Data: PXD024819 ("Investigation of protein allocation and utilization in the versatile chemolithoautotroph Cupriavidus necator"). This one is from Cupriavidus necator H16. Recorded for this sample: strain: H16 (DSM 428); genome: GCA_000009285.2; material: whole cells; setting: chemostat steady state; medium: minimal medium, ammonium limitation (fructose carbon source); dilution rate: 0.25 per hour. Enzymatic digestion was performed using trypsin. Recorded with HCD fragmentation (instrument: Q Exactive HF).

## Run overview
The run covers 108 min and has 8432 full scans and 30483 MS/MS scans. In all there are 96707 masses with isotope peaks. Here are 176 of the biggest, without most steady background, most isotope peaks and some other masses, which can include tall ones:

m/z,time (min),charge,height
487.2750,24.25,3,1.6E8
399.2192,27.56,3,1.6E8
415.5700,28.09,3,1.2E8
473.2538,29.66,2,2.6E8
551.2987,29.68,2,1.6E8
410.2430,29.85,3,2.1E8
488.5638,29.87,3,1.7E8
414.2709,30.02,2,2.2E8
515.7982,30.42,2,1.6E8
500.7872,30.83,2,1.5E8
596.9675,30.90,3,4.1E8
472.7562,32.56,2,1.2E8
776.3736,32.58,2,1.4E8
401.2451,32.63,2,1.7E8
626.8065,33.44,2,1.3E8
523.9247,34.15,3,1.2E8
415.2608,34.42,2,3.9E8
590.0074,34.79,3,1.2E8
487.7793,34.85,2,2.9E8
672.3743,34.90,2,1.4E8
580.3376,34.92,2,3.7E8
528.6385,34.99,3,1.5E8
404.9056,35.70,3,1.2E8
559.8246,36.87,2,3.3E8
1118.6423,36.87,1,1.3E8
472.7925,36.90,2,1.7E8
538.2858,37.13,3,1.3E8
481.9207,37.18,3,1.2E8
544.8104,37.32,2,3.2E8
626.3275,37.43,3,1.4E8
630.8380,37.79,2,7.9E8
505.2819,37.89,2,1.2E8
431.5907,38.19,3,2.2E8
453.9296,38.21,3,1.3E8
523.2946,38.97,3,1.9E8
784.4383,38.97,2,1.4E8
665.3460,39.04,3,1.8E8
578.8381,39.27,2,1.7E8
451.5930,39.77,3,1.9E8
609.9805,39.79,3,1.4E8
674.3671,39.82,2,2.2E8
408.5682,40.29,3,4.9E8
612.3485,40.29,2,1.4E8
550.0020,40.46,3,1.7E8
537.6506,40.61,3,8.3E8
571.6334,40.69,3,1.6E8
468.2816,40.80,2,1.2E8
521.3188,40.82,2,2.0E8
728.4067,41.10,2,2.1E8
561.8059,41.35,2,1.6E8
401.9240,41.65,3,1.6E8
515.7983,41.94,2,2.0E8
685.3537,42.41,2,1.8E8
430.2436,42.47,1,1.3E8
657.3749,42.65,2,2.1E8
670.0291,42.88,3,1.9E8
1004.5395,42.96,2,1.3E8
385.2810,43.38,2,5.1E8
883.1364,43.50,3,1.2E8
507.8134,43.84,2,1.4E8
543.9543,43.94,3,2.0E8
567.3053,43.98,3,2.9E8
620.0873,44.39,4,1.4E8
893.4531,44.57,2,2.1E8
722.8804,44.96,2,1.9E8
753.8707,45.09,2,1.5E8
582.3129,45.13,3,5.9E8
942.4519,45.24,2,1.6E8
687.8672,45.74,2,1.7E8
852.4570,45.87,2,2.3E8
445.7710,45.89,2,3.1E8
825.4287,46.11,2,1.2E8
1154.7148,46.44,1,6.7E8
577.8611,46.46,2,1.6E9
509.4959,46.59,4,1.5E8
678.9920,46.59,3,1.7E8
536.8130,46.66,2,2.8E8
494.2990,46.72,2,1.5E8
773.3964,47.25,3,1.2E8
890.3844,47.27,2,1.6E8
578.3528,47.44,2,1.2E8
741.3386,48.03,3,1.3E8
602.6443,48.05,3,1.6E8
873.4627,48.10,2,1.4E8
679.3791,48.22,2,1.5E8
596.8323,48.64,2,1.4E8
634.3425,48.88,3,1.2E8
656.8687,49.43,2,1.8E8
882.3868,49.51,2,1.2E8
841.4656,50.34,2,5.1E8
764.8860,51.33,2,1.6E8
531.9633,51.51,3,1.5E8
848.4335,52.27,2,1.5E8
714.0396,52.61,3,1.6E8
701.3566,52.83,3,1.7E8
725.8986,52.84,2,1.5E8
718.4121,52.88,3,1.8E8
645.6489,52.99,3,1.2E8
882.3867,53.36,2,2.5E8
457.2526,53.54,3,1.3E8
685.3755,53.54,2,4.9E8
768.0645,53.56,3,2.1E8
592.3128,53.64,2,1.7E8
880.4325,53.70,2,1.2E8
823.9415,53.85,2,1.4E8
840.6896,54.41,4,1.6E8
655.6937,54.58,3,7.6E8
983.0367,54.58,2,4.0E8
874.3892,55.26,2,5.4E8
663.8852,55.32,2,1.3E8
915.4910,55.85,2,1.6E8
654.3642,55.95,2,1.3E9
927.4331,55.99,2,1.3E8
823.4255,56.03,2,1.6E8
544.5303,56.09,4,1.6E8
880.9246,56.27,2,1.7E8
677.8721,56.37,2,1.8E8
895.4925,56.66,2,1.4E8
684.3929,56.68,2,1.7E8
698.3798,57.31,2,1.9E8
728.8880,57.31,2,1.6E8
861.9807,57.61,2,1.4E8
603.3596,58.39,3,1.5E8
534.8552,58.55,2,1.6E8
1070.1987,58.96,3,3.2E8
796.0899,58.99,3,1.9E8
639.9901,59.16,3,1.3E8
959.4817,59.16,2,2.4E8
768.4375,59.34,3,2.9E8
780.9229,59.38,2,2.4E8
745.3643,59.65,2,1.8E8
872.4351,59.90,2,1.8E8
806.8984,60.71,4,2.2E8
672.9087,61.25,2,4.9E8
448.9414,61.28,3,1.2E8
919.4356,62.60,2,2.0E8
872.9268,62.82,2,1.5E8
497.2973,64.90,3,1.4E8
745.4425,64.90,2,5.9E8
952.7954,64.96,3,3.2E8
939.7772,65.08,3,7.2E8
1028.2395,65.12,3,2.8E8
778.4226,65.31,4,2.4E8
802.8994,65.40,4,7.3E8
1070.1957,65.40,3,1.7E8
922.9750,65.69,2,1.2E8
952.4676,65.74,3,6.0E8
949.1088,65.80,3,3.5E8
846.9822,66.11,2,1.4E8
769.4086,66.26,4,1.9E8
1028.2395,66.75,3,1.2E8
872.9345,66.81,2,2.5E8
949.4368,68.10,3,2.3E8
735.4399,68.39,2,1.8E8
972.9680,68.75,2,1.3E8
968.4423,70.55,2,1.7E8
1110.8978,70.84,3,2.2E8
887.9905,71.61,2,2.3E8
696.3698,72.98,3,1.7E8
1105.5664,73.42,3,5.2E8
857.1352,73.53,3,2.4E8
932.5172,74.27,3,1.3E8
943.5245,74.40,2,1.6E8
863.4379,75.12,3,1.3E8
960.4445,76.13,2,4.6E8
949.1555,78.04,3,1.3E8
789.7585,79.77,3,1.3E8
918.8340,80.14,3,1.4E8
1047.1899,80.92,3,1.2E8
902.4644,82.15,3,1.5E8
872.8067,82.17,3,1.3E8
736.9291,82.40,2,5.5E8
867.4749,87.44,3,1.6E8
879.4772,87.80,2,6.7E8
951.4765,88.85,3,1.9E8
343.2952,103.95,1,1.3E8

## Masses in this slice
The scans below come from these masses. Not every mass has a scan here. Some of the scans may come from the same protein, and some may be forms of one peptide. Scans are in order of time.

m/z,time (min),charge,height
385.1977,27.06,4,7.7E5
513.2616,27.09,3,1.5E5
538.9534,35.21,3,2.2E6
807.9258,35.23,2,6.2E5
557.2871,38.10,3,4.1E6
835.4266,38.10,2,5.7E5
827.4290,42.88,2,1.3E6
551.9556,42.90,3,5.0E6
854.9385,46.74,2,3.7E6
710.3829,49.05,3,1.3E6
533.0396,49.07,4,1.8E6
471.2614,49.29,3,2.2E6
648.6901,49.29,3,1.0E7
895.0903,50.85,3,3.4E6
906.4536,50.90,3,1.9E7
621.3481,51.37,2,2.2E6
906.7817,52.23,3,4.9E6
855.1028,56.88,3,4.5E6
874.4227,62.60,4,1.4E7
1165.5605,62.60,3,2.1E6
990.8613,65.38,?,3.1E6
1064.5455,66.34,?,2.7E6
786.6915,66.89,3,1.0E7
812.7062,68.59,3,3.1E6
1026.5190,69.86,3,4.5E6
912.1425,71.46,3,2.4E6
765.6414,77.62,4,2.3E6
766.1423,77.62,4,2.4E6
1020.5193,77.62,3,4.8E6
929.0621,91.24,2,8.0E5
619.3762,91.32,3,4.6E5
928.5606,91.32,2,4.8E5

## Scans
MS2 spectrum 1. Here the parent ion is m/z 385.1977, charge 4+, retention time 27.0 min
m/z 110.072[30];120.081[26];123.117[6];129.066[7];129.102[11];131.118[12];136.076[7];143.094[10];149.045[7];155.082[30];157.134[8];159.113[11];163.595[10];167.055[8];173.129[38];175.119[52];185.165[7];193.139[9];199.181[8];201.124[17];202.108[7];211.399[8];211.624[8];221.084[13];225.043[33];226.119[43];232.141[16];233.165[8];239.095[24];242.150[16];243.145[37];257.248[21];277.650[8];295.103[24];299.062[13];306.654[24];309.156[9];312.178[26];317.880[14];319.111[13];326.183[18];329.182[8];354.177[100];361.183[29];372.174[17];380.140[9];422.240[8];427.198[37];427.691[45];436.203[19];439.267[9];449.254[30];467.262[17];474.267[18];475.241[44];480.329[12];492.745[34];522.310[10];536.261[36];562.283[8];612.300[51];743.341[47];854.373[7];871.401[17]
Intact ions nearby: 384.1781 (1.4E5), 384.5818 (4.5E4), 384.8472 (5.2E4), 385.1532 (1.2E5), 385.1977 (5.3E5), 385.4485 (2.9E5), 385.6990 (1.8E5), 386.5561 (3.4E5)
Possible sequences:
- PGAQLSLQMHYHR: 99%
Source protein: mannose-1-phosphate guanylyltransferase (manC2, Q0K7P0)
Fragment assignments: 175.119: y1 +R, 312.178: y2 +H, 475.241: y3 +Y, 612.300: y4 +H, 306.654: y4++, 743.341: y5 +M, 372.174: y5++, 871.401: y6 +Q, 436.203: y6++, 492.745: y7++ +L, 536.261: y8++ +S, 155.082: b2 +PG, 226.119: b3 +A, 354.177: b4 +Q, 467.262: b5 +L, 854.373: y6-NH3, 427.691: y6-NH3++, 449.254: b5-H2O, 326.183: a4, 439.267: a5, 129.066: GA internal, 173.129: LS-CO internal, 201.124: LS internal, 242.150: QL internal, 329.182: QLS internal, 110.072: imm(H), 136.076: imm(Y)

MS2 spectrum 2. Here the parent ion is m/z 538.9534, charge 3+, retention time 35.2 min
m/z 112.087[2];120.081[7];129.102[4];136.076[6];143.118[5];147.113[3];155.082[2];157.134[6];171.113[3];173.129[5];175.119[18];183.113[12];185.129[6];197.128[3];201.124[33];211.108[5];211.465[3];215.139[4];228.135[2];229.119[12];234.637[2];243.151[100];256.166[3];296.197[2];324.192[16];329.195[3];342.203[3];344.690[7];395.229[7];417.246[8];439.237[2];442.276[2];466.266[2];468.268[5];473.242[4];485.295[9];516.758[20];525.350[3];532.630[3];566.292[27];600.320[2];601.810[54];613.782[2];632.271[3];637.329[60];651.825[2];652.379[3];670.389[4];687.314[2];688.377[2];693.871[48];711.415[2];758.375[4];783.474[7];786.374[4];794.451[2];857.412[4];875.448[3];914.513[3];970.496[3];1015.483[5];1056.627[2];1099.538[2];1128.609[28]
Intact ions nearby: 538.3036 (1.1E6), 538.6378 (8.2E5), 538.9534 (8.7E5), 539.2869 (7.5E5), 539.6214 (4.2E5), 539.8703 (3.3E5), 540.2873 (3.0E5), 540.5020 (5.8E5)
Possible sequences:
- EVLAAVSAADRDIER: 99%
Source protein: HTH-type transcriptional regulator MetR (H16_B1580, Q0K0V7)
Fragment assignments: 175.119: y1 +R, 417.246: y3 +IE, 688.377: y5 +RD, 344.690: y5++, 473.242: y8++ +AAD, 516.758: y9++ +S, 566.292: y10++ +V, 601.810: y11++ +A, 637.329: y12++ +A, 693.871: y13++ +L, 229.119: b2 +EV, 342.203: b3 +L, 786.374: y6-NH3, 857.412: y7-NH3, 1015.483: y9-NH3, 211.108: b2-H2O, 324.192: b3-H2O, 395.229: b4-H2O, 466.266: b5-H2O, 201.124: a2, 143.118: AV-CO internal, 157.134: LA-CO internal, 171.113: AV internal, 185.129: LA internal, 256.166: LAA internal, 112.087: imm(R-NH3)

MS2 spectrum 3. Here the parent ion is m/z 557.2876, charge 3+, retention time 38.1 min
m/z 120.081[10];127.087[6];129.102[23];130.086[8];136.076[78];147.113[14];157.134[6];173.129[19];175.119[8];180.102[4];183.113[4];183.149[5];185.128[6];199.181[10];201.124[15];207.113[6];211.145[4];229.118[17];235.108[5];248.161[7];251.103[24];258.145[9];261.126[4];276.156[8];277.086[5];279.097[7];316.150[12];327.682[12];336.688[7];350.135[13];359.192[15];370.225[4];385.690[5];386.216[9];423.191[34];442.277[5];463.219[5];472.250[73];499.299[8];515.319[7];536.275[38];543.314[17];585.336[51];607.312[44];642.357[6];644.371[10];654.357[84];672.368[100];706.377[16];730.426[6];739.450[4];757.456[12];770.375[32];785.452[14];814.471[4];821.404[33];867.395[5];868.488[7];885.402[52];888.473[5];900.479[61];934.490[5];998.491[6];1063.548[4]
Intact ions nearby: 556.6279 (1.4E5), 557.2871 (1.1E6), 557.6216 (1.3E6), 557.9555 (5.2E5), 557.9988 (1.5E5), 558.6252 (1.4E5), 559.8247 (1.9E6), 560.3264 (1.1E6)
Possible sequences:
- RVTDISIDYAIM[Oxidation]EK: 99%
Source protein: mannose-1-phosphate guanylyltransferase (manC2, Q0K7P0)
Fragment assignments: 147.113: y1 +K, 276.156: y2 +E, 423.191: y3 +M[Oxidation], 536.275: y4 +I, 607.312: y5 +A, 770.375: y6 +Y, 385.690: y6++, 885.402: y7 +D, 998.491: y8 +I, 472.250: b4, 585.336: b5 +I, 672.368: b6 +S, 336.688: b6++, 785.452: b7 +I, 900.479: b8 +D, 1063.548: b9 +Y, 129.102: y1-H2O, 130.086: y1-NH3, 258.145: y2-H2O, 359.192: y3-CH4SO, 543.314: y5-CH4SO, 706.377: y6-CH4SO, 821.404: y7-CH4SO, 867.395: y7-H2O, 934.490: y8-CH4SO, 120.081: b2-NH3++, 654.357: b6-H2O, 327.682: b6-H2O++, 644.371: a6, 757.456: a7, 157.134: AI-CO internal, 173.129: VT-CO internal, 183.113: VT-H2O internal, 185.128: AI internal, 201.124: VT internal, 207.113: YA-CO internal, 229.118: DI internal, 235.108: YA internal, 251.103: DY-CO internal, 261.126: IM[Oxidation] internal, 277.086: M[Oxidation]E internal, 279.097: DY internal, 316.150: VTD internal, 350.135: DYA internal, 463.219: IDYA internal, 136.076: imm(Y)

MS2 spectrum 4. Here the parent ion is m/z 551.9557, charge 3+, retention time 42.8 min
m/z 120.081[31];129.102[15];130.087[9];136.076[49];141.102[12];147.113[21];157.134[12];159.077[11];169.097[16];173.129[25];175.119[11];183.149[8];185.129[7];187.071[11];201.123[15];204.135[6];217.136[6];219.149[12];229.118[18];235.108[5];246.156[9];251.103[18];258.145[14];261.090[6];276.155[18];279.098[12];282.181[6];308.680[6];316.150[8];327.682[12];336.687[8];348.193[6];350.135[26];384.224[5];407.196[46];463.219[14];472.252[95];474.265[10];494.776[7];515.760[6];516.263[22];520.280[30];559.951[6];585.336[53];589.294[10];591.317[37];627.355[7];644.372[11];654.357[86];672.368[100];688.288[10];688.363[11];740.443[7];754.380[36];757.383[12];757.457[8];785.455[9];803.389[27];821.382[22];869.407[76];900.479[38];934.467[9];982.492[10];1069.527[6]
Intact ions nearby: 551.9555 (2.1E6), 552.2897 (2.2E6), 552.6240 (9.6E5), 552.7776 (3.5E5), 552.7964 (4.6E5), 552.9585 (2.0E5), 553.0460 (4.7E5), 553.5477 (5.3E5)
Relative to scan 3, the neutral mass is about 16.00 Da lighter. The peaks in common include scan 3's b4, b5, b6, b6++, b7, b8, y1 and y2. Shifted by that mass: that scan's y3 to 407.196, y4 to 520.280, y5 to 591.317, y6 to 754.380, y7 to 869.407.
Possible sequences:
- RVTDISIDYAIMEK: 99%
Source protein: mannose-1-phosphate guanylyltransferase (manC2, Q0K7P0)
Fragment assignments: 147.113: y1 +K, 276.155: y2 +E, 407.196: y3 +M, 520.280: y4 +I, 591.317: y5 +A, 754.380: y6 +Y, 869.407: y7 +D, 982.492: y8 +I, 1069.527: y9 +S, 472.252: b4, 585.336: b5 +I, 672.368: b6 +S, 336.687: b6++, 785.455: b7 +I, 900.479: b8 +D, 129.102: y1-H2O, 130.087: y1-NH3, 258.145: y2-H2O, 120.081: b2-NH3++, 654.357: b6-H2O, 327.682: b6-H2O++, 384.224: b7-H2O++, 644.372: a6, 757.457: a7, 157.134: AI-CO internal, 173.129: VT-CO internal, 185.129: AI internal, 201.123: VT internal, 229.118: DI internal, 235.108: YA internal, 251.103: DY-CO internal, 261.090: ME internal, 279.098: DY internal, 316.150: VTD internal, 348.193: YAI internal, 350.135: DYA internal, 463.219: IDYA internal, 136.076: imm(Y)

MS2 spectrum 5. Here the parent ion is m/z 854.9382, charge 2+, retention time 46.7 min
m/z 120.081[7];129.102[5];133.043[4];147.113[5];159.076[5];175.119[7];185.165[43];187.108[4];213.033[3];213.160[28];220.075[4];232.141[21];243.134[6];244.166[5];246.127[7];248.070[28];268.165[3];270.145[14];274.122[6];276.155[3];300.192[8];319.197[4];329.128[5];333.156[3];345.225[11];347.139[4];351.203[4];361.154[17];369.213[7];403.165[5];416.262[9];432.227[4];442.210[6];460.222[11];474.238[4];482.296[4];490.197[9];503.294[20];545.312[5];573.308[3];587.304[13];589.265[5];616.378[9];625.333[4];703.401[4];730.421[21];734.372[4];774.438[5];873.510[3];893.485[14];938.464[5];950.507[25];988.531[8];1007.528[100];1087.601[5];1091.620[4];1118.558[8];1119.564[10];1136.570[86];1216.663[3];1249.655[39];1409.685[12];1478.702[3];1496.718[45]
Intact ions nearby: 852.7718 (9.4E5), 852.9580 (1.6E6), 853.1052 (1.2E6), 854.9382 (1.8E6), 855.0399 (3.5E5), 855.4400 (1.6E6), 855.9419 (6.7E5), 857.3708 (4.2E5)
Possible sequences:
- IVSC[Carbamidomethyl]LEGGYNLSALGR: 99%
Source protein: Deacetylase, histone deacetylase family (H16_A0809, Q0KDG5)
Fragment assignments: 175.119: y1 +R, 232.141: y2 +G, 345.225: y3 +L, 416.262: y4 +A, 503.294: y5 +S, 616.378: y6 +L, 730.421: y7 +N, 893.485: y8 +Y, 950.507: y9 +G, 1007.528: y10 +G, 1136.570: y11 +E, 1249.655: y12 +L, 625.333: y12++, 1409.685: y13 +C[Carbamidomethyl], 1496.718: y14 +S, 213.160: b2 +IV, 300.192: b3 +S, 460.222: b4 +C[Carbamidomethyl], 573.308: b5 +L, 1118.558: y11-H2O, 1478.702: y14-H2O, 442.210: b4-H2O, 185.165: a2, 432.227: a4, 545.312: a5, 159.076: SA internal, 187.108: VS internal, 220.075: SC[Carbamidomethyl]-CO internal, 243.134: LE internal, 246.127: C[Carbamidomethyl]L-CO internal, 248.070: SC[Carbamidomethyl] internal, 274.122: C[Carbamidomethyl]L internal, 329.128: VSC[Carbamidomethyl]-H2O internal, 347.139: VSC[Carbamidomethyl] internal, 361.154: SC[Carbamidomethyl]L internal, 403.165: C[Carbamidomethyl]LE internal, 490.197: SC[Carbamidomethyl]LE internal, 133.043: imm(C(cam)), 1119.564: y11-H2O M+1

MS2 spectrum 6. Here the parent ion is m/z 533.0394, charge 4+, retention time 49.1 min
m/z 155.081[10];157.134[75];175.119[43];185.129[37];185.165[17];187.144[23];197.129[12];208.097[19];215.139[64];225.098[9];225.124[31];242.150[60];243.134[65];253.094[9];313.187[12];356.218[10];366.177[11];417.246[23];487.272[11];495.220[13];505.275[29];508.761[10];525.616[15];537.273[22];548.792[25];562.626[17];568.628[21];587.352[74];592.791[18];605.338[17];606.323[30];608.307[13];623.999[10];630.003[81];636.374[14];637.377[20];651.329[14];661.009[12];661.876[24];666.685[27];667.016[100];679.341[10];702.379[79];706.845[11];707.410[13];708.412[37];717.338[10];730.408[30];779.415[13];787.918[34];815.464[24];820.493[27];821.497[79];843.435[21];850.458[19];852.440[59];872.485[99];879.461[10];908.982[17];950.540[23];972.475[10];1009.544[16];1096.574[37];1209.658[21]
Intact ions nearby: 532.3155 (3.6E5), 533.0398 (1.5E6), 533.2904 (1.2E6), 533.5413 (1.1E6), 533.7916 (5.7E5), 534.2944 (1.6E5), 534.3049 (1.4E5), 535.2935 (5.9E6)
Possible sequences:
- LQAIEDHLISHGLDGLLER: 99%
Source protein: Deacetylase, histone deacetylase family (H16_A0809, Q0KDG5)
Fragment assignments: 175.119: y1 +R, 417.246: y3 +LE, 587.352: y5 +GL, 702.379: y6 +D, 815.464: y7 +L, 872.485: y8 +G, 1009.544: y9 +H, 505.275: y9++, 1096.574: y10 +S, 548.792: y10++, 1209.658: y11 +I, 605.338: y11++, 661.876: y12++ +L, 730.408: y13++ +H, 487.272: y13+++, 787.918: y14++ +D, 525.616: y14+++, 852.440: y15++ +E, 568.628: y15+++, 908.982: y16++ +I, 606.323: y16+++, 630.003: y17+++ +A, 242.150: b2 +LQ, 313.187: b3 +A, 843.435: y15-H2O++, 225.124: b2-NH3, 157.134: AI-CO internal, 185.129: AI internal, 215.139: IE-CO internal, 225.098: SH internal, 243.134: IE internal, 253.094: DH internal, 356.218: LLE internal, 366.177: DHL internal, 495.220: IEDH internal

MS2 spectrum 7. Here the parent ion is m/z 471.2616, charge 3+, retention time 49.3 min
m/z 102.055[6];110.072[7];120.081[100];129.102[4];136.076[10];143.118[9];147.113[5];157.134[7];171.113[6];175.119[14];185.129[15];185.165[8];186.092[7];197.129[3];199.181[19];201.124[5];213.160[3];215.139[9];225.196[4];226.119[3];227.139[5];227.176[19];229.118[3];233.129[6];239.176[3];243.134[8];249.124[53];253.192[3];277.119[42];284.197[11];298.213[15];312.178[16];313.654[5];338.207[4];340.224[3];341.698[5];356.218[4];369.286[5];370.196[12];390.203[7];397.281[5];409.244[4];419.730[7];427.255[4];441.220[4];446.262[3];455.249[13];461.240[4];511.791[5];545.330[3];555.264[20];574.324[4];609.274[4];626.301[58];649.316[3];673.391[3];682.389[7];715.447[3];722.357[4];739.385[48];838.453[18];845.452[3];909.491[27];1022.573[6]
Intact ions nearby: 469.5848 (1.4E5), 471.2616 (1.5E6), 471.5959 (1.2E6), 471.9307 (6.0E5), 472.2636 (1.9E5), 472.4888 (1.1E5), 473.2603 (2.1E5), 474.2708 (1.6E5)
Possible sequences:
- FEILAVIANEHR: 99%
Source protein: HTH-type transcriptional regulator MetR (H16_B1580, Q0K0V7)
Fragment assignments: 175.119: y1 +R, 312.178: y2 +H, 441.220: y3 +E, 555.264: y4 +N, 626.301: y5 +A, 313.654: y5++, 739.385: y6 +I, 370.196: y6++, 838.453: y7 +V, 419.730: y7++, 909.491: y8 +A, 455.249: y8++, 1022.573: y9 +L, 511.791: y9++, 277.119: b2 +FE, 390.203: b3 +I, 574.324: b5 +LA, 673.391: b6 +V, 609.274: y5-NH3, 722.357: y6-NH3, 249.124: a2, 143.118: AV-CO internal, 157.134: LA-CO internal, 171.113: AV internal, 185.129: LA internal, 185.165: VI-CO internal, 199.181: IL-CO internal, 213.160: VI internal, 215.139: EI-CO internal, 227.176: IL internal, 243.134: EI internal, 284.197: LAV internal, 298.213: ILA internal, 338.207: EIL-H2O internal, 356.218: EIL internal, 397.281: ILAV internal, 427.255: EILA internal, 102.055: imm(E), 110.072: imm(H), 120.081: imm(F)

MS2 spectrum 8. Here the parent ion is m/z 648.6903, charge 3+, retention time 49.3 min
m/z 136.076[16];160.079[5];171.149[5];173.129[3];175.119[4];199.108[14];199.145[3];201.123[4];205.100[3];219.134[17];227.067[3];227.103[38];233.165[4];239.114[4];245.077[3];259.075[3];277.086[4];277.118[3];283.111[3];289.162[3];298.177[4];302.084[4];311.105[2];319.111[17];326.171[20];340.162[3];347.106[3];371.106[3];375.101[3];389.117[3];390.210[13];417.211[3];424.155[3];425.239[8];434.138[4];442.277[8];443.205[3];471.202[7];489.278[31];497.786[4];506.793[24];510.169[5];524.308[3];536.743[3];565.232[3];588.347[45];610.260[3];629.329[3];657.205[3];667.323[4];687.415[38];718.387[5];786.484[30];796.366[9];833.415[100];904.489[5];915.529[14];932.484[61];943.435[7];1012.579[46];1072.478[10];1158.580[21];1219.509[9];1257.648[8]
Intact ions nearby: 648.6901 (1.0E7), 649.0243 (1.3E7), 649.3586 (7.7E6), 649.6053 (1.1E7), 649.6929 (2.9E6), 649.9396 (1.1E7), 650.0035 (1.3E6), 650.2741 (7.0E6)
Possible sequences:
- RATLFEDVPEVVVVTNR: 99%
Source protein: mannose-1-phosphate guanylyltransferase (manC2, Q0K7P0)
Fragment assignments: 175.119: y1 +R, 289.162: y2 +N, 390.210: y3 +T, 489.278: y4 +V, 588.347: y5 +V, 687.415: y6 +V, 786.484: y7 +V, 915.529: y8 +E, 1012.579: y9 +P, 506.793: y9++, 442.277: b4, 718.387: b6 +FE, 833.415: b7 +D, 417.211: b7++, 932.484: b8 +V, 1158.580: b10 +PE, 1257.648: b11 +V, 629.329: b11++, 497.786: y9-H2O++, 904.489: a8, 171.149: VV-CO internal, 173.129: VT-CO internal, 199.108: PE-CO internal, 199.145: VV internal, 201.123: VT internal, 227.067: ED-H2O internal, 227.103: PE internal, 245.077: ED internal, 277.118: FE internal, 326.171: VPE internal, 425.239: VPEV internal, 524.308: PEVVV internal

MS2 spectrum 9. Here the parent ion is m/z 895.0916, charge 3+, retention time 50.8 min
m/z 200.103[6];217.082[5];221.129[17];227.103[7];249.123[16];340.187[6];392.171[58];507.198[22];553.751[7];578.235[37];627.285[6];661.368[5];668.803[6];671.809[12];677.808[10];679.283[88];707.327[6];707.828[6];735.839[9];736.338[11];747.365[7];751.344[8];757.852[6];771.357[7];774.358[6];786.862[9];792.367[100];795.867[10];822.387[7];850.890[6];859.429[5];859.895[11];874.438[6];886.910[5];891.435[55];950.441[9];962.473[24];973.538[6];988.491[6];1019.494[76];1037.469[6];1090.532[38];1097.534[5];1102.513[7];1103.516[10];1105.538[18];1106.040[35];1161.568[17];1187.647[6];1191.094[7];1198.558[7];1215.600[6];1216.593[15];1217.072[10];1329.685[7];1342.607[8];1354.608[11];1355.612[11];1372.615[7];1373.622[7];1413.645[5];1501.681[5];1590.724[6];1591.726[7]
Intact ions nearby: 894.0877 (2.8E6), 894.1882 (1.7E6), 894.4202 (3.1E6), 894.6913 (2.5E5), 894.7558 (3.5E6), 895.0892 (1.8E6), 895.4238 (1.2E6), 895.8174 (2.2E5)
Possible sequences:
- FTPELLHAC[Carbamidomethyl]ESSFAAGAVLTADGC[Carbamidomethyl]R as its M+3 isotope: 99%
Source protein: mannose-1-phosphate guanylyltransferase (manC2, Q0K7P0)
Fragment assignments: 392.171: y3 +GC[Carbamidomethyl]R, 507.198: y4 +D, 578.235: y5 +A, 679.283: y6 +T, 792.367: y7 +L, 891.435: y8 +V, 962.473: y9 +A, 1019.494: y10 +G, 1090.532: y11 +A, 1161.568: y12 +A, 1103.516: y21++, 249.123: b2 +FT, 1198.558: b10, 1372.615: b12 +SS, 1590.724: b14 +FA, 795.867: b14++, 859.895: b16++ +AG, 774.358: y7-H2O, 1354.608: b12-H2O, 677.808: b12-H2O++, 1501.681: b13-H2O, 751.344: b13-H2O++, 786.862: b14-H2O++, 822.387: b15-H2O++, 850.890: b16-H2O++, 221.129: a2, 200.103: AAG internal, 217.082: ES internal, 227.103: PE internal, 340.187: PEL internal, 661.368: PELLHA internal, 1355.612: b12-H2O M+1, 1373.622: b12 M+1, 1591.726: b14 M+1

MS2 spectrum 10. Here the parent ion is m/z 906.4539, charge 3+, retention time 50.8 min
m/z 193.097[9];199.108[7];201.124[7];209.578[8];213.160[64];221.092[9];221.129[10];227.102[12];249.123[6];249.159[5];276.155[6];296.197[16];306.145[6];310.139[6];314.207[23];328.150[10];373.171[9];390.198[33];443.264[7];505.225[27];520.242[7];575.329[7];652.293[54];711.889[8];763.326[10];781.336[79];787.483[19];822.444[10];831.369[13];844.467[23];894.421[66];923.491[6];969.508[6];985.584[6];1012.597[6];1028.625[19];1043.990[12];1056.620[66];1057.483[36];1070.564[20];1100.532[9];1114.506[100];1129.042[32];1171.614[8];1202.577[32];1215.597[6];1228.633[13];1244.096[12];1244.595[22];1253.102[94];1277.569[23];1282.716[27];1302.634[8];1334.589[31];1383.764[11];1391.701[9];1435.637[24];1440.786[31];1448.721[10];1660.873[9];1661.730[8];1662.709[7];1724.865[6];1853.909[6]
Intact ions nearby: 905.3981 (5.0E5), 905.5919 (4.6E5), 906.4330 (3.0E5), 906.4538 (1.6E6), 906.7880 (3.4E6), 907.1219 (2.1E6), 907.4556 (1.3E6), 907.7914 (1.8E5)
Possible sequences:
- IVTFGIRPTAPETGYGYIEFDNEK: 99%
Source protein: mannose-1-phosphate guanylyltransferase (manC2, Q0K7P0)
Fragment assignments: 276.155: y2 +EK, 390.198: y3 +N, 505.225: y4 +D, 652.293: y5 +F, 781.336: y6 +E, 894.421: y7 +I, 1057.483: y8 +Y, 1114.506: y9 +G, 1277.569: y10 +Y, 1334.589: y11 +G, 1435.637: y12 +T, 1661.730: y14 +PE, 831.369: y14++, 1043.990: y18++, 1100.532: y19++ +I, 1129.042: y20++ +G, 1202.577: y21++ +F, 1253.102: y22++ +T, 1302.634: y23++ +V, 213.160: b2 +IV, 314.207: b3 +T, 787.483: b7, 985.584: b9 +PT, 1056.620: b10 +A, 1282.716: b12 +PE, 1383.764: b13 +T, 1440.786: b14 +G, 1660.873: b16 +YG, 373.171: y3-NH3, 763.326: y6-H2O, 520.242: y8-H2O++, 1244.096: y22-H2O++, 1244.595: y22-NH3++, 296.197: b3-H2O, 443.264: b4-H2O, 711.889: b14-H2O++, 1028.625: a10, 193.097: GY-CO internal, 199.108: PT internal, 201.124: VT internal, 221.092: GY internal, 221.129: TF-CO internal, 227.102: PE internal, 249.123: TF internal, 306.145: TFG internal, 310.139: PET-H2O internal, 328.150: PET internal

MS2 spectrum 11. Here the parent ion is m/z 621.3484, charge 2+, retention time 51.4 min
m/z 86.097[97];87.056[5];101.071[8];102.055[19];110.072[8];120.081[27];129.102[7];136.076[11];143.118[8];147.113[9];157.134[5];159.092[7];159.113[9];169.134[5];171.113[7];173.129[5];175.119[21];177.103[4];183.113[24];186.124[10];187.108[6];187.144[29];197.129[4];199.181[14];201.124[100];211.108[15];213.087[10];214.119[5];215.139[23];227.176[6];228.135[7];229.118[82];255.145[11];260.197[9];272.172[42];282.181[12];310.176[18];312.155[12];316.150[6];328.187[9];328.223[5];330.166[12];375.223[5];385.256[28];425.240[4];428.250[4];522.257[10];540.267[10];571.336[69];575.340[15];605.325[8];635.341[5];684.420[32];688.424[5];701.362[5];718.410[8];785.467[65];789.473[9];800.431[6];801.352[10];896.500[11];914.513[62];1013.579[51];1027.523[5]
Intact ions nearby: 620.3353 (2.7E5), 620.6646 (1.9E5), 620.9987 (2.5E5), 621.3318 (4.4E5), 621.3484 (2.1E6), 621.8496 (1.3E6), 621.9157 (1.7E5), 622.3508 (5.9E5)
Possible sequences:
- EVVETIWLPR: 99%
Source protein: Deacetylase, histone deacetylase family (H16_A0809, Q0KDG5)
Fragment assignments: 175.119: y1 +R, 272.172: y2 +P, 385.256: y3 +L, 571.336: y4 +W, 684.420: y5 +I, 785.467: y6 +T, 914.513: y7 +E, 1013.579: y8 +V, 229.118: b2 +EV, 328.187: b3 +V, 255.145: y2-NH3, 896.500: y7-H2O, 211.108: b2-H2O, 310.176: b3-H2O, 540.267: b5-H2O, 102.055: a1, 201.124: a2, 187.144: TI-CO internal, 197.129: TI-H2O internal, 215.139: TI internal, 312.155: VET-H2O internal, 330.166: VET internal, 86.097: imm(L/I), 159.092: imm(W)

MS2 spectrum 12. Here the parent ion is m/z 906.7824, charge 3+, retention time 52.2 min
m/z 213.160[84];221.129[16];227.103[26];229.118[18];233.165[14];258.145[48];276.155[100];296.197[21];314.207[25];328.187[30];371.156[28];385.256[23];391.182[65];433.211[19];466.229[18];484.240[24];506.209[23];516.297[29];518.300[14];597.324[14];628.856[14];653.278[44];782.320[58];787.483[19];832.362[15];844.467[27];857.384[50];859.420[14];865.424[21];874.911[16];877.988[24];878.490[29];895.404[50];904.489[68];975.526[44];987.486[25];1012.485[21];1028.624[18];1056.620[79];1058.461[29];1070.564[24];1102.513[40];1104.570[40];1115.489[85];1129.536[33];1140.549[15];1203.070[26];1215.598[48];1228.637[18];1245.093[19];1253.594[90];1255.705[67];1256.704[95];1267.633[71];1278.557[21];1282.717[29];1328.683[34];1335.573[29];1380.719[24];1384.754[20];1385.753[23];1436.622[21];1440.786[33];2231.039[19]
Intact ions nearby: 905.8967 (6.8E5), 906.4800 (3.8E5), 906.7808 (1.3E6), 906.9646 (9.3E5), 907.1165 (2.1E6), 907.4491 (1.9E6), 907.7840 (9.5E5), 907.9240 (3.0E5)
Against scan 10, this peptide measures about 0.99 Da heavier. Recurring here: scan 10's b2, b3, b7, b10, b12, b14 and y2. Moved by the same mass: scan 10's y3 to 391.182, y4 to 506.209, y5 to 653.278, y6 to 782.320, y7 to 895.404.
Possible sequences:
- IVTFGIRPTAPETGYGYIEFDN[Deamidated]EK: 99%
Source protein: mannose-1-phosphate guanylyltransferase (manC2, Q0K7P0)
Fragment assignments: 276.155: y2 +EK, 391.182: y3 +N[Deamidated], 506.209: y4 +D, 653.278: y5 +F, 782.320: y6 +E, 895.404: y7 +I, 1058.461: y8 +Y, 1115.489: y9 +G, 1278.557: y10 +Y, 1335.573: y11 +G, 1436.622: y12 +T, 1129.536: y20++, 1203.070: y21++ +F, 1253.594: y22++ +T, 213.160: b2 +IV, 314.207: b3 +T, 518.300: b5 +FG, 787.483: b7 +IR, 1056.620: b10 +PTA, 1282.717: b12 +PE, 1440.786: b14 +TG, 258.145: y2-H2O, 296.197: b3-H2O, 1028.624: a10, 227.103: PE internal

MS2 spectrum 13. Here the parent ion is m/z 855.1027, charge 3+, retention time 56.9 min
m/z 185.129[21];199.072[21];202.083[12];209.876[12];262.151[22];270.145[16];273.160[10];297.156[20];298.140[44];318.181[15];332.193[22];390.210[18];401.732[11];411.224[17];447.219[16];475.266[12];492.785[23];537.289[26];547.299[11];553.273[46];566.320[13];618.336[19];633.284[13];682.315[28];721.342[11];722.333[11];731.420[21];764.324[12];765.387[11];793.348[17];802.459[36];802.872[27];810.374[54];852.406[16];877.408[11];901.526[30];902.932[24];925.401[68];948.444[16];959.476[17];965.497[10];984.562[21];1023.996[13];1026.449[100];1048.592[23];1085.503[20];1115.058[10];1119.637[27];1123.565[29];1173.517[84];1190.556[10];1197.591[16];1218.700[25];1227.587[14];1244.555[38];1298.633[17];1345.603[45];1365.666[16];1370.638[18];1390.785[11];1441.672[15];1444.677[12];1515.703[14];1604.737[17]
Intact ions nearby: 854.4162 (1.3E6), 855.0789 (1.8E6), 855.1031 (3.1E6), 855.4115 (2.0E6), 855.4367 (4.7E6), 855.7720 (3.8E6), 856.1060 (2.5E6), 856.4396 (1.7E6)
Possible sequences:
- GLFPAQIHALAVTAFTDQEYQSR: 99%
Source protein: BolA family transcriptional regulator (H16_A1515, Q0KBH4)
Fragment assignments: 262.151: y2 +SR, 390.210: y3 +Q, 553.273: y4 +Y, 682.315: y5 +E, 810.374: y6 +Q, 925.401: y7 +D, 1026.449: y8 +T, 1173.517: y9 +F, 1244.555: y10 +A, 1345.603: y11 +T, 1444.677: y12 +V, 1515.703: y13 +A, 1123.565: y20++, 318.181: b3 +GLF, 1048.592: b10, 1119.637: b11 +A, 1218.700: b12 +V, 1390.785: b14 +TA, 793.348: y6-NH3, 1115.058: y20-NH3++, 185.129: AL internal, 297.156: PAQ internal, 547.299: PAQIH internal, 618.336: PAQIHA internal

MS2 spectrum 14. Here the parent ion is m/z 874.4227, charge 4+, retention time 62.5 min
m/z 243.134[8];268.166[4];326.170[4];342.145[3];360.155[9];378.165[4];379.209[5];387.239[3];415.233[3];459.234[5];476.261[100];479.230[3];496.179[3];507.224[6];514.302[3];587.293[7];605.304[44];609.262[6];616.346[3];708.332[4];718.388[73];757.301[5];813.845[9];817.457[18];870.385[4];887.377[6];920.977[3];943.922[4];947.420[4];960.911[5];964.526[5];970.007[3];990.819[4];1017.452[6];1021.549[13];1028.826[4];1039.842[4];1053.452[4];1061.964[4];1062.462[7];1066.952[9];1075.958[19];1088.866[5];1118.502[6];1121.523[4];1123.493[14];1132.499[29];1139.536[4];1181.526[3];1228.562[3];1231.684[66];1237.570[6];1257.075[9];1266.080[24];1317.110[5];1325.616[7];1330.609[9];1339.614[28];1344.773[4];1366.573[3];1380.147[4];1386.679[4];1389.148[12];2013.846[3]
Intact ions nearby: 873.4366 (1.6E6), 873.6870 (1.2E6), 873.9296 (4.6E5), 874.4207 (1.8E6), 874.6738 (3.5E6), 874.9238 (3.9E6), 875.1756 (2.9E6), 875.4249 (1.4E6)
Possible sequences:
- ETFFLTRDEC[Carbamidomethyl]QEVNEDHIPLGFVLEPFGR: 99%
Source protein: mannose-1-phosphate guanylyltransferase (manC2, Q0K7P0)
Fragment assignments: 379.209: y3 +FGR, 476.261: y4 +P, 605.304: y5 +E, 718.388: y6 +L, 817.457: y7 +V, 964.526: y8 +F, 1021.549: y9 +G, 1231.684: y11 +PL, 616.346: y11++, 1344.773: y12 +I, 970.007: y17++, 990.819: y25+++, 1039.842: y26+++ +F, 1088.866: y27+++ +F, 378.165: b3 +ETF, 1139.536: b9, 2013.846: b16, 1075.958: b17++ +H, 1132.499: b18++ +I, 1237.570: b20++ +PL, 1266.080: b21++ +G, 1339.614: b22++ +F, 1389.148: b23++ +V, 459.234: y4-NH3, 587.293: y5-H2O, 360.155: b3-H2O, 507.224: b4-H2O, 1121.523: b9-H2O, 1066.952: b17-H2O++, 1123.493: b18-H2O++, 1228.562: b20-H2O++, 1257.075: b21-H2O++, 1330.609: b22-H2O++, 1380.147: b23-H2O++, 243.134: LE internal, 268.166: PLG internal, 415.233: PLGF internal, 496.179: NEDH internal, 514.302: PLGFV internal

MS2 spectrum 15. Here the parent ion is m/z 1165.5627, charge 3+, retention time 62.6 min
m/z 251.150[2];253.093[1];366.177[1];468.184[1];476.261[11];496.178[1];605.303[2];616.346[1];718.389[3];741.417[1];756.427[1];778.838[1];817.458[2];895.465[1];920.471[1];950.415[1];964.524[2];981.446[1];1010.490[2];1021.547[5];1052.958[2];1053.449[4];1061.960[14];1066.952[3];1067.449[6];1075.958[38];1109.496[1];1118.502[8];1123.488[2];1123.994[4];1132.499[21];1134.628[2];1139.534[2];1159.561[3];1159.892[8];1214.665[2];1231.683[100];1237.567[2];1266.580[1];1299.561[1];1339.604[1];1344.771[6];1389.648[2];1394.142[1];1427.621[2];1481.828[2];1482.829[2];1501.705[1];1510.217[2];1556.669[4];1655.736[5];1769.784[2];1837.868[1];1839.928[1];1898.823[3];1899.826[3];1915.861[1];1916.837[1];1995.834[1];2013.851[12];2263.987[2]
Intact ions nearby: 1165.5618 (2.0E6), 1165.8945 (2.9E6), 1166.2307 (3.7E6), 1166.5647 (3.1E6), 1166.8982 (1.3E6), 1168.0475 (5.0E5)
The same neutral mass as scan 14, at another charge and at about the same time. Recurring here: scan 14's y5, y6, y7, y8, y9, y11, y11++ and y12.
Possible sequences:
- ETFFLTRDEC[Carbamidomethyl]QEVNEDHIPLGFVLEPFGR: 99%
Source protein: mannose-1-phosphate guanylyltransferase (manC2, Q0K7P0)
Fragment assignments: 476.261: y4, 605.303: y5 +E, 718.389: y6 +L, 817.458: y7 +V, 964.524: y8 +F, 1021.547: y9 +G, 1134.628: y10 +L, 1231.683: y11 +P, 616.346: y11++, 1344.771: y12 +I, 1481.828: y13 +H, 741.417: y13++, 1839.928: y16 +NED, 920.471: y16++, 895.465: b7, 1010.490: b8 +D, 1139.534: b9 +E, 1299.561: b10 +C[Carbamidomethyl], 1427.621: b11 +Q, 1556.669: b12 +E, 778.838: b12++, 1655.736: b13 +V, 1769.784: b14 +N, 1898.823: b15 +E, 2013.851: b16 +D, 1075.958: b17++ +H, 2263.987: b18 +I, 1132.499: b18++, 1237.567: b20++ +PL, 1339.604: b22++ +GF, 1510.217: b25++ +VLE, 1214.665: y11-NH3, 1995.834: b16-H2O, 1066.952: b17-H2O++, 1067.449: b17-NH3++, 1123.488: b18-H2O++, 1123.994: b18-NH3++, 1501.705: b25-NH3++, 1159.561: parent-H2O+++, 1159.892: parent-NH3+++, 251.150: HI internal, 253.093: DH internal, 366.177: DHI internal, 496.178: NEDH internal, 1482.829: y13 M+1, 1899.826: b15 M+1

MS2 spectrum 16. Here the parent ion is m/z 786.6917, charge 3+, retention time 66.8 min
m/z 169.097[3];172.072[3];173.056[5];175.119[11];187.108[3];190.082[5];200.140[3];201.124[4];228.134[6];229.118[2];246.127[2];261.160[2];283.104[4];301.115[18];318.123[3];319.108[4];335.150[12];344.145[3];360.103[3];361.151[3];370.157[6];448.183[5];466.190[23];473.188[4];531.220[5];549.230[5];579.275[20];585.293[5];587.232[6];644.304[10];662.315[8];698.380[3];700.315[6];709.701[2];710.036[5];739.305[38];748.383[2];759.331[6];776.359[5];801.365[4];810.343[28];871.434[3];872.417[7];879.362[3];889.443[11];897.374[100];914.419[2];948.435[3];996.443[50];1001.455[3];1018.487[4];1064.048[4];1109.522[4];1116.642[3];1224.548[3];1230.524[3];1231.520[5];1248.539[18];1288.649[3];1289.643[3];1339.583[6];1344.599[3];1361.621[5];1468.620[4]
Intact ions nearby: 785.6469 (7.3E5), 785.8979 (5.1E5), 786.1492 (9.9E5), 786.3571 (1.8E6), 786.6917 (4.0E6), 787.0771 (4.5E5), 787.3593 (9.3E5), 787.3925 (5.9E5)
Possible sequences: no peptide assigned

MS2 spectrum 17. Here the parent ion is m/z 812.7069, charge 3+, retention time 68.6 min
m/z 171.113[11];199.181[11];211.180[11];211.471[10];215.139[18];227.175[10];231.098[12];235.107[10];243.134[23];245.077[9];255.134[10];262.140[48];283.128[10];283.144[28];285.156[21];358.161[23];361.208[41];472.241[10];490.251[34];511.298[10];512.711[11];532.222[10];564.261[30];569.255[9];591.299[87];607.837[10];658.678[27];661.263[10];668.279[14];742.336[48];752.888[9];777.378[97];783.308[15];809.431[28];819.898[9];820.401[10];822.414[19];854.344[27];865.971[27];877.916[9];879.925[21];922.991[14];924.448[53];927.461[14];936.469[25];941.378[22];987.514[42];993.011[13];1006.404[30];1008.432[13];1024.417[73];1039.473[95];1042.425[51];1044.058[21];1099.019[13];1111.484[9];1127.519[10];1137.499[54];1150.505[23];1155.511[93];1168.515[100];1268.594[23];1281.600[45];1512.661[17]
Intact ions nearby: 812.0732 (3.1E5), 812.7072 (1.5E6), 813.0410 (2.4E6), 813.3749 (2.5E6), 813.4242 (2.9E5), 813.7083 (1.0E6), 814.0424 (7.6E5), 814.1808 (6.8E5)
Possible sequences:
- FYGYHDASTLLEDFWTEVDK: 99%
Source protein: Uncharacterized protein (E6A55_26780, A0AAE6DJI9)
Fragment assignments: 262.140: y2 +DK, 361.208: y3 +V, 490.251: y4 +E, 591.299: y5 +T, 777.378: y6 +W, 924.448: y7 +F, 1039.473: y8 +D, 1168.515: y9 +E, 1281.600: y10 +L, 668.279: b5, 783.308: b6 +D, 854.344: b7 +A, 941.378: b8 +S, 1042.425: b9 +T, 1155.511: b10 +L, 1268.594: b11 +L, 1512.661: b13 +ED, 472.241: y4-H2O, 1150.505: y9-H2O, 1024.417: b9-H2O, 512.711: b9-H2O++, 1137.499: b10-H2O, 569.255: b10-H2O++, 283.144: a2, 1127.519: a10, 199.181: LL-CO internal, 215.139: TL internal, 227.175: LL internal, 231.098: TE internal, 243.134: LE internal, 245.077: ED internal, 358.161: LED internal

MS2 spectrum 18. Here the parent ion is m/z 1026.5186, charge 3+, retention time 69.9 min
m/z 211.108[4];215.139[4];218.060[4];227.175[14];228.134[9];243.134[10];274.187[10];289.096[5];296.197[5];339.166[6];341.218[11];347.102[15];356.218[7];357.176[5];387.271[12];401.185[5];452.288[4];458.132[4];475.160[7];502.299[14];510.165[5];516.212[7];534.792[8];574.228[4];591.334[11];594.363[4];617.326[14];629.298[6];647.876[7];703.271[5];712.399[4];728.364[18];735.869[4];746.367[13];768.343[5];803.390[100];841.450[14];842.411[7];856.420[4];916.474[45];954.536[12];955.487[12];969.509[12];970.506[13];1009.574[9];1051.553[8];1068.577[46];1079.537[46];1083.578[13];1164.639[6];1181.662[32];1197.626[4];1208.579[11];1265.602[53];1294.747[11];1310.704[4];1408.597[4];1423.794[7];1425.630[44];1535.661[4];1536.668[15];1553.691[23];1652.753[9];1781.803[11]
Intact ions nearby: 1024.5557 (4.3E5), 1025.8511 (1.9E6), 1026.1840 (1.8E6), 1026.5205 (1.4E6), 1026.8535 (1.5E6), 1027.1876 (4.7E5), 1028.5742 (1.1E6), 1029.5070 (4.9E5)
Possible sequences:
- LINPGVM[Oxidation]DLVLIEVQC[Carbamidomethyl]GEYLGEDDIVR as its M+2 isotope: 99%
Source protein: mannose-1-phosphate guanylyltransferase (manC2, Q0K7P0)
Fragment assignments: 274.187: y2 +VR, 387.271: y3 +I, 502.299: y4 +D, 617.326: y5 +D, 746.367: y6 +E, 803.390: y7 +G, 916.474: y8 +L, 1079.537: y9 +Y, 1208.579: y10 +E, 1265.602: y11 +G, 1425.630: y12 +C[Carbamidomethyl], 1553.691: y13 +Q, 1652.753: y14 +V, 1781.803: y15 +E, 227.175: b2 +LI, 341.218: b3 +N, 594.363: b6 +PGV, 856.420: b8 +M[Oxidation]D, 969.509: b9 +L, 1068.577: b10 +V, 1181.662: b11 +L, 1294.747: b12 +I, 1423.794: b13 +E, 728.364: y6-H2O, 1408.597: y12-NH3, 1536.668: y13-NH3, 768.343: y13-H2O++, 1051.553: b10-NH3, 1164.639: b11-NH3, 215.139: IE-CO internal, 218.060: C[Carbamidomethyl]G internal, 228.134: IN internal, 243.134: IE internal, 289.096: QC[Carbamidomethyl] internal, 339.166: EVQ-H2O internal, 347.102: C[Carbamidomethyl]GE internal, 356.218: LIE internal, 357.176: EVQ internal, 401.185: PGVM[Oxidation] internal, 475.160: QC[Carbamidomethyl]GE internal, 510.165: C[Carbamidomethyl]GEY internal, 516.212: PGVM[Oxidation]D internal, 629.298: PGVM[Oxidation]DL internal, 970.506: b9 M+1

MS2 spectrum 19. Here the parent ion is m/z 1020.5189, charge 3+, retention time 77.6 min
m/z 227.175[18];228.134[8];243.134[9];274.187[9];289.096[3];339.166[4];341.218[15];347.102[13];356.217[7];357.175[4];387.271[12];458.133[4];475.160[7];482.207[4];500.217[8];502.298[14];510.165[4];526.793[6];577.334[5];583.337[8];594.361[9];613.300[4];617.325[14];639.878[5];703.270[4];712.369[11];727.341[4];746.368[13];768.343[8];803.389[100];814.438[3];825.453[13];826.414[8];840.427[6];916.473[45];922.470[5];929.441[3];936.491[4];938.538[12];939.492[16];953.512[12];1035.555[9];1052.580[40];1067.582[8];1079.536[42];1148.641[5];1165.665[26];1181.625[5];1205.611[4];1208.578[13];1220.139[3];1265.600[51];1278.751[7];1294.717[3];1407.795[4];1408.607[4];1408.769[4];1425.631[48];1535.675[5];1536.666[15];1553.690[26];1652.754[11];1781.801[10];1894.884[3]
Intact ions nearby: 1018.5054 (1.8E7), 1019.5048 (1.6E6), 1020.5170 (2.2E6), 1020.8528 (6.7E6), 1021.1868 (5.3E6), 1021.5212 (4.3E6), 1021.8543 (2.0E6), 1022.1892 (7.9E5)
Possible sequences:
- LINPGVMDLVLIEVQC[Carbamidomethyl]GEYLGEDDIVR: 99%
Source protein: mannose-1-phosphate guanylyltransferase (manC2, Q0K7P0)
Fragment assignments: 274.187: y2 +VR, 387.271: y3 +I, 502.298: y4 +D, 617.325: y5 +D, 746.368: y6 +E, 803.389: y7 +G, 916.473: y8 +L, 1079.536: y9 +Y, 1208.578: y10 +E, 1265.600: y11 +G, 1425.631: y12 +C[Carbamidomethyl], 1553.690: y13 +Q, 1652.754: y14 +V, 1781.801: y15 +E, 1894.884: y16 +I, 227.175: b2 +LI, 341.218: b3 +N, 594.361: b6 +PGV, 840.427: b8 +MD, 953.512: b9 +L, 1052.580: b10 +V, 1165.665: b11 +L, 1278.751: b12 +I, 1407.795: b13 +E, 1408.607: y12-NH3, 1535.675: y13-H2O, 1536.666: y13-NH3, 768.343: y13-H2O++, 577.334: b6-NH3, 936.491: b9-NH3, 1035.555: b10-NH3, 1148.641: b11-NH3, 228.134: IN internal, 243.134: IE internal, 289.096: QC[Carbamidomethyl] internal, 339.166: EVQ-H2O internal, 347.102: C[Carbamidomethyl]GE internal, 356.217: LIE internal, 357.175: EVQ internal, 475.160: QC[Carbamidomethyl]GE internal, 500.217: PGVMD internal, 510.165: C[Carbamidomethyl]GEY internal, 613.300: PGVMDL internal

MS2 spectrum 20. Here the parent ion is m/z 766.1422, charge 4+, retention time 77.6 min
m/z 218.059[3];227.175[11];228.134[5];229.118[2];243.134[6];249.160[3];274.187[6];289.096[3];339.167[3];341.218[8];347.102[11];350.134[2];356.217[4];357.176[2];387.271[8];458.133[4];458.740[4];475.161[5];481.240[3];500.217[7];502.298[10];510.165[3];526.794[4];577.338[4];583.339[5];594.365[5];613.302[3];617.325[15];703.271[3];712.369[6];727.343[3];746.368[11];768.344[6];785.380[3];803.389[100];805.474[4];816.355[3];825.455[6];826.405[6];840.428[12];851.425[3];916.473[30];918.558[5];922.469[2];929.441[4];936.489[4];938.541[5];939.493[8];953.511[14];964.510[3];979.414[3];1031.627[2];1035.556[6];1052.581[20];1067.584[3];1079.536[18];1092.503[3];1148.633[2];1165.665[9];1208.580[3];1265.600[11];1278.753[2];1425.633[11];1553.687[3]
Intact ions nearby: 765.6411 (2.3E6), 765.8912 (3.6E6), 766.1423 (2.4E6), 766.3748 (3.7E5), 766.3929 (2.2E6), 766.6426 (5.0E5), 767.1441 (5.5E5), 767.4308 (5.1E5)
Possible sequences:
- LINPGVMDLVLIEVQC[Carbamidomethyl]GEYLGEDDIVR as its M+2 isotope: 99%
Source protein: mannose-1-phosphate guanylyltransferase (manC2, Q0K7P0)
Fragment assignments: 274.187: y2 +VR, 387.271: y3 +I, 502.298: y4 +D, 617.325: y5 +D, 746.368: y6 +E, 803.389: y7 +G, 916.473: y8 +L, 458.740: y8++, 1079.536: y9 +Y, 1208.580: y10 +E, 1265.600: y11 +G, 1425.633: y12 +C[Carbamidomethyl], 1553.687: y13 +Q, 227.175: b2 +LI, 341.218: b3 +N, 594.365: b6 +PGV, 840.428: b8 +MD, 953.511: b9 +L, 1052.581: b10 +V, 1165.665: b11 +L, 1278.753: b12 +I, 785.380: y7-H2O, 768.344: y13-H2O++, 577.338: b6-NH3, 936.489: b9-NH3, 1035.556: b10-NH3, 1148.633: b11-NH3, 218.059: C[Carbamidomethyl]G internal, 228.134: IN internal, 229.118: DL internal, 243.134: IE internal, 289.096: QC[Carbamidomethyl] internal, 339.167: EVQ-H2O internal, 347.102: C[Carbamidomethyl]GE internal, 350.134: GEY internal, 356.217: LIE internal, 357.176: EVQ internal, 475.161: QC[Carbamidomethyl]GE internal, 500.217: PGVMD internal, 510.165: C[Carbamidomethyl]GEY internal, 613.302: PGVMDL internal

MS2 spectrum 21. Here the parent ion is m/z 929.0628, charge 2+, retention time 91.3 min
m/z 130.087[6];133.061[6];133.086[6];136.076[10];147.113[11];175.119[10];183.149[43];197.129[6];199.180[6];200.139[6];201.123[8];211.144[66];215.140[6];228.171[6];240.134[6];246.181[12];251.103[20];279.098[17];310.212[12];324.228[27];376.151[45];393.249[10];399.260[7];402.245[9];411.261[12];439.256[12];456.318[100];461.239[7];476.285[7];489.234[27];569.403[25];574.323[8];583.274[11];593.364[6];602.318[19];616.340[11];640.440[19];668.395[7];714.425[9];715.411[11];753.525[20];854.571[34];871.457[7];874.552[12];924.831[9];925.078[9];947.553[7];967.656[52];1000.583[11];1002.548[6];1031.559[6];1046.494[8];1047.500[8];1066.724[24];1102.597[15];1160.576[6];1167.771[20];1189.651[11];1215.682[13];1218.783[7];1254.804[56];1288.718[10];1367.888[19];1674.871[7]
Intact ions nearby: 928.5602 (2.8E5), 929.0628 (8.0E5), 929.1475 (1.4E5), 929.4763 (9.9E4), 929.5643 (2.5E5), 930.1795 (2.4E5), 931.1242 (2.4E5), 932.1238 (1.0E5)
Possible sequences:
- DYPLLSTVLTLALPLVK as its M+1 isotope: 99%
Source protein: DUF3318 domain-containing protein (H16_A2822, Q0K7X1)
Fragment assignments: 147.113: y1 +K, 246.181: y2 +V, 456.318: y4 +PL, 569.403: y5 +L, 640.440: y6 +A, 753.525: y7 +L, 854.571: y8 +T, 967.656: y9 +L, 1066.724: y10 +V, 1167.771: y11 +T, 1254.804: y12 +S, 1367.888: y13 +L, 279.098: b2 +DY, 376.151: b3 +P, 489.234: b4 +L, 602.318: b5 +L, 1002.548: b9, 130.087: y1-NH3, 228.171: y2-H2O, 871.457: b8-H2O, 251.103: a2, 461.239: a4, 574.323: a5, 183.149: PL-CO internal, 197.129: LT-H2O internal, 201.123: LS internal, 211.144: PL internal, 215.140: LT internal, 310.212: PLV internal, 324.228: PLL internal, 399.260: LTLA internal, 411.261: PLLS internal, 136.076: imm(Y)

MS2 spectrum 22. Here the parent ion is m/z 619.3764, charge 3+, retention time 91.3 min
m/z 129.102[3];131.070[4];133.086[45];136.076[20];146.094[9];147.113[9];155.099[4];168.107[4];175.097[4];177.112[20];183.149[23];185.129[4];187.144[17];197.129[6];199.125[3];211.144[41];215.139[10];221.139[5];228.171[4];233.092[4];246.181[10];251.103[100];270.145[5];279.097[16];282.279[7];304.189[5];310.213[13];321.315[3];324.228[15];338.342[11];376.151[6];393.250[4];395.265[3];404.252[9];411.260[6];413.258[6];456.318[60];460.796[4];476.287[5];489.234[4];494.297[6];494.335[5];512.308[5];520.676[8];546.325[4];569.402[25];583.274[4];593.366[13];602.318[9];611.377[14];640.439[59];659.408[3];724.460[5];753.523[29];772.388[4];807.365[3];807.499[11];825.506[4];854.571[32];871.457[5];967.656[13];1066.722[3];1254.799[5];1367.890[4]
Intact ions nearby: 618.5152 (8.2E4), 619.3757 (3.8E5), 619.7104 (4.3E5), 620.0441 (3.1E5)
Possible sequences:
- DYPLLSTVLTLALPLVK: 99%
Source protein: DUF3318 domain-containing protein (H16_A2822, Q0K7X1)
Fragment assignments: 147.113: y1 +K, 246.181: y2 +V, 456.318: y4 +PL, 569.402: y5 +L, 640.439: y6 +A, 753.523: y7 +L, 854.571: y8 +T, 967.656: y9 +L, 1066.722: y10 +V, 1254.799: y12 +ST, 1367.890: y13 +L, 279.097: b2 +DY, 376.151: b3 +P, 489.234: b4 +L, 602.318: b5 +L, 129.102: y1-H2O, 228.171: y2-H2O, 772.388: b7-H2O, 871.457: b8-H2O, 251.103: a2, 183.149: PL-CO internal, 185.129: LA internal, 187.144: LT-CO internal, 197.129: LT-H2O internal, 211.144: PL internal, 215.139: LT internal, 310.213: PLV internal, 324.228: PLL internal, 395.265: LALP internal, 411.260: PLLS internal, 512.308: PLLST internal, 611.377: PLLSTV internal, 136.076: imm(Y)

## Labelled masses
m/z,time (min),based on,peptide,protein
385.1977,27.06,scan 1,PGAQLSLQMHYHR,manC2
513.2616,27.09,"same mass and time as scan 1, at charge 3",PGAQLSLQMHYHR,manC2
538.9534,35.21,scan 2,EVLAAVSAADRDIER,HTH-type transcriptional regulator MetR (Q0K0V7)
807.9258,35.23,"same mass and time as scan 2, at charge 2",EVLAAVSAADRDIER,HTH-type transcriptional regulator MetR (Q0K0V7)
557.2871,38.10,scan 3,RVTDISIDYAIM[Oxidation]EK,manC2
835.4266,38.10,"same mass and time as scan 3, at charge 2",RVTDISIDYAIM[Oxidation]EK,manC2
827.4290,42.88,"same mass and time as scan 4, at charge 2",RVTDISIDYAIMEK,manC2
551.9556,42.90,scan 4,RVTDISIDYAIMEK,manC2
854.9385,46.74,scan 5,IVSC[Carbamidomethyl]LEGGYNLSALGR,"Deacetylase, histone deacetylase family (Q0KDG5)"
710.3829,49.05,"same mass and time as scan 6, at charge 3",LQAIEDHLISHGLDGLLER,"Deacetylase, histone deacetylase family (Q0KDG5)"
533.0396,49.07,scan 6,LQAIEDHLISHGLDGLLER,"Deacetylase, histone deacetylase family (Q0KDG5)"
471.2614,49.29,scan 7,FEILAVIANEHR,HTH-type transcriptional regulator MetR (Q0K0V7)
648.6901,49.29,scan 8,RATLFEDVPEVVVVTNR,manC2
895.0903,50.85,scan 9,FTPELLHAC[Carbamidomethyl]ESSFAAGAVLTADGC[Carbamidomethyl]R as its M+3 isotope,manC2
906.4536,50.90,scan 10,IVTFGIRPTAPETGYGYIEFDNEK,manC2
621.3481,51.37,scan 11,EVVETIWLPR,"Deacetylase, histone deacetylase family (Q0KDG5)"
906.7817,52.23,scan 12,IVTFGIRPTAPETGYGYIEFDN[Deamidated]EK,manC2
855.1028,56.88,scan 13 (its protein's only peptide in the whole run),GLFPAQIHALAVTAFTDQEYQSR,BolA family transcriptional regulator (Q0KBH4) (rests on one peptide)
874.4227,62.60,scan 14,ETFFLTRDEC[Carbamidomethyl]QEVNEDHIPLGFVLEPFGR,manC2
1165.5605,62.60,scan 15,ETFFLTRDEC[Carbamidomethyl]QEVNEDHIPLGFVLEPFGR,manC2
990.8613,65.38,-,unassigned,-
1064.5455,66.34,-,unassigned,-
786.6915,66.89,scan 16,unassigned,-
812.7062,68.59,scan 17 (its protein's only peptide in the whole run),FYGYHDASTLLEDFWTEVDK,Uncharacterized protein (A0AAE6DJI9) (rests on one peptide)
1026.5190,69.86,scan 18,LINPGVM[Oxidation]DLVLIEVQC[Carbamidomethyl]GEYLGEDDIVR as its M+2 isotope,manC2
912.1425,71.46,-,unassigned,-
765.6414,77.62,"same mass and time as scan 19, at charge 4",LINPGVMDLVLIEVQC[Carbamidomethyl]GEYLGEDDIVR,manC2
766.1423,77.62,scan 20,LINPGVMDLVLIEVQC[Carbamidomethyl]GEYLGEDDIVR as its M+2 isotope,manC2
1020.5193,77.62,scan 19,LINPGVMDLVLIEVQC[Carbamidomethyl]GEYLGEDDIVR,manC2
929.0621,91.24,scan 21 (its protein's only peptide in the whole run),DYPLLSTVLTLALPLVK as its M+1 isotope,DUF3318 domain-containing protein (Q0K7X1) (rests on one peptide)
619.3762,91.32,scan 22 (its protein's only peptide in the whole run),DYPLLSTVLTLALPLVK,DUF3318 domain-containing protein (Q0K7X1) (rests on one peptide)
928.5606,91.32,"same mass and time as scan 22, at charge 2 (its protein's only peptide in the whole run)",DYPLLSTVLTLALPLVK,DUF3318 domain-containing protein (Q0K7X1) (rests on one peptide)

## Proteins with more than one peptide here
- Scans 1, 3, 4, 8, 9, 10, 12, 14, 15, 18, 19 and 20: 7 peptides of mannose-1-phosphate guanylyltransferase (manC2, Q0K7P0). These scans cover residues 44-89, 143-166, 216-240, 251-264, 394-406 and 444-470 of its 479 residues.
- Scans 2 and 7: 2 peptides of HTH-type transcriptional regulator MetR (H16_B1580, Q0K0V7). These scans cover residues 71-85 and 164-175 of its 307 residues.
- Scans 5, 6 and 11: 3 peptides of Deacetylase, histone deacetylase family (H16_A0809, Q0KDG5). These scans cover residues 27-45, 219-228 and 280-295 of its 307 residues.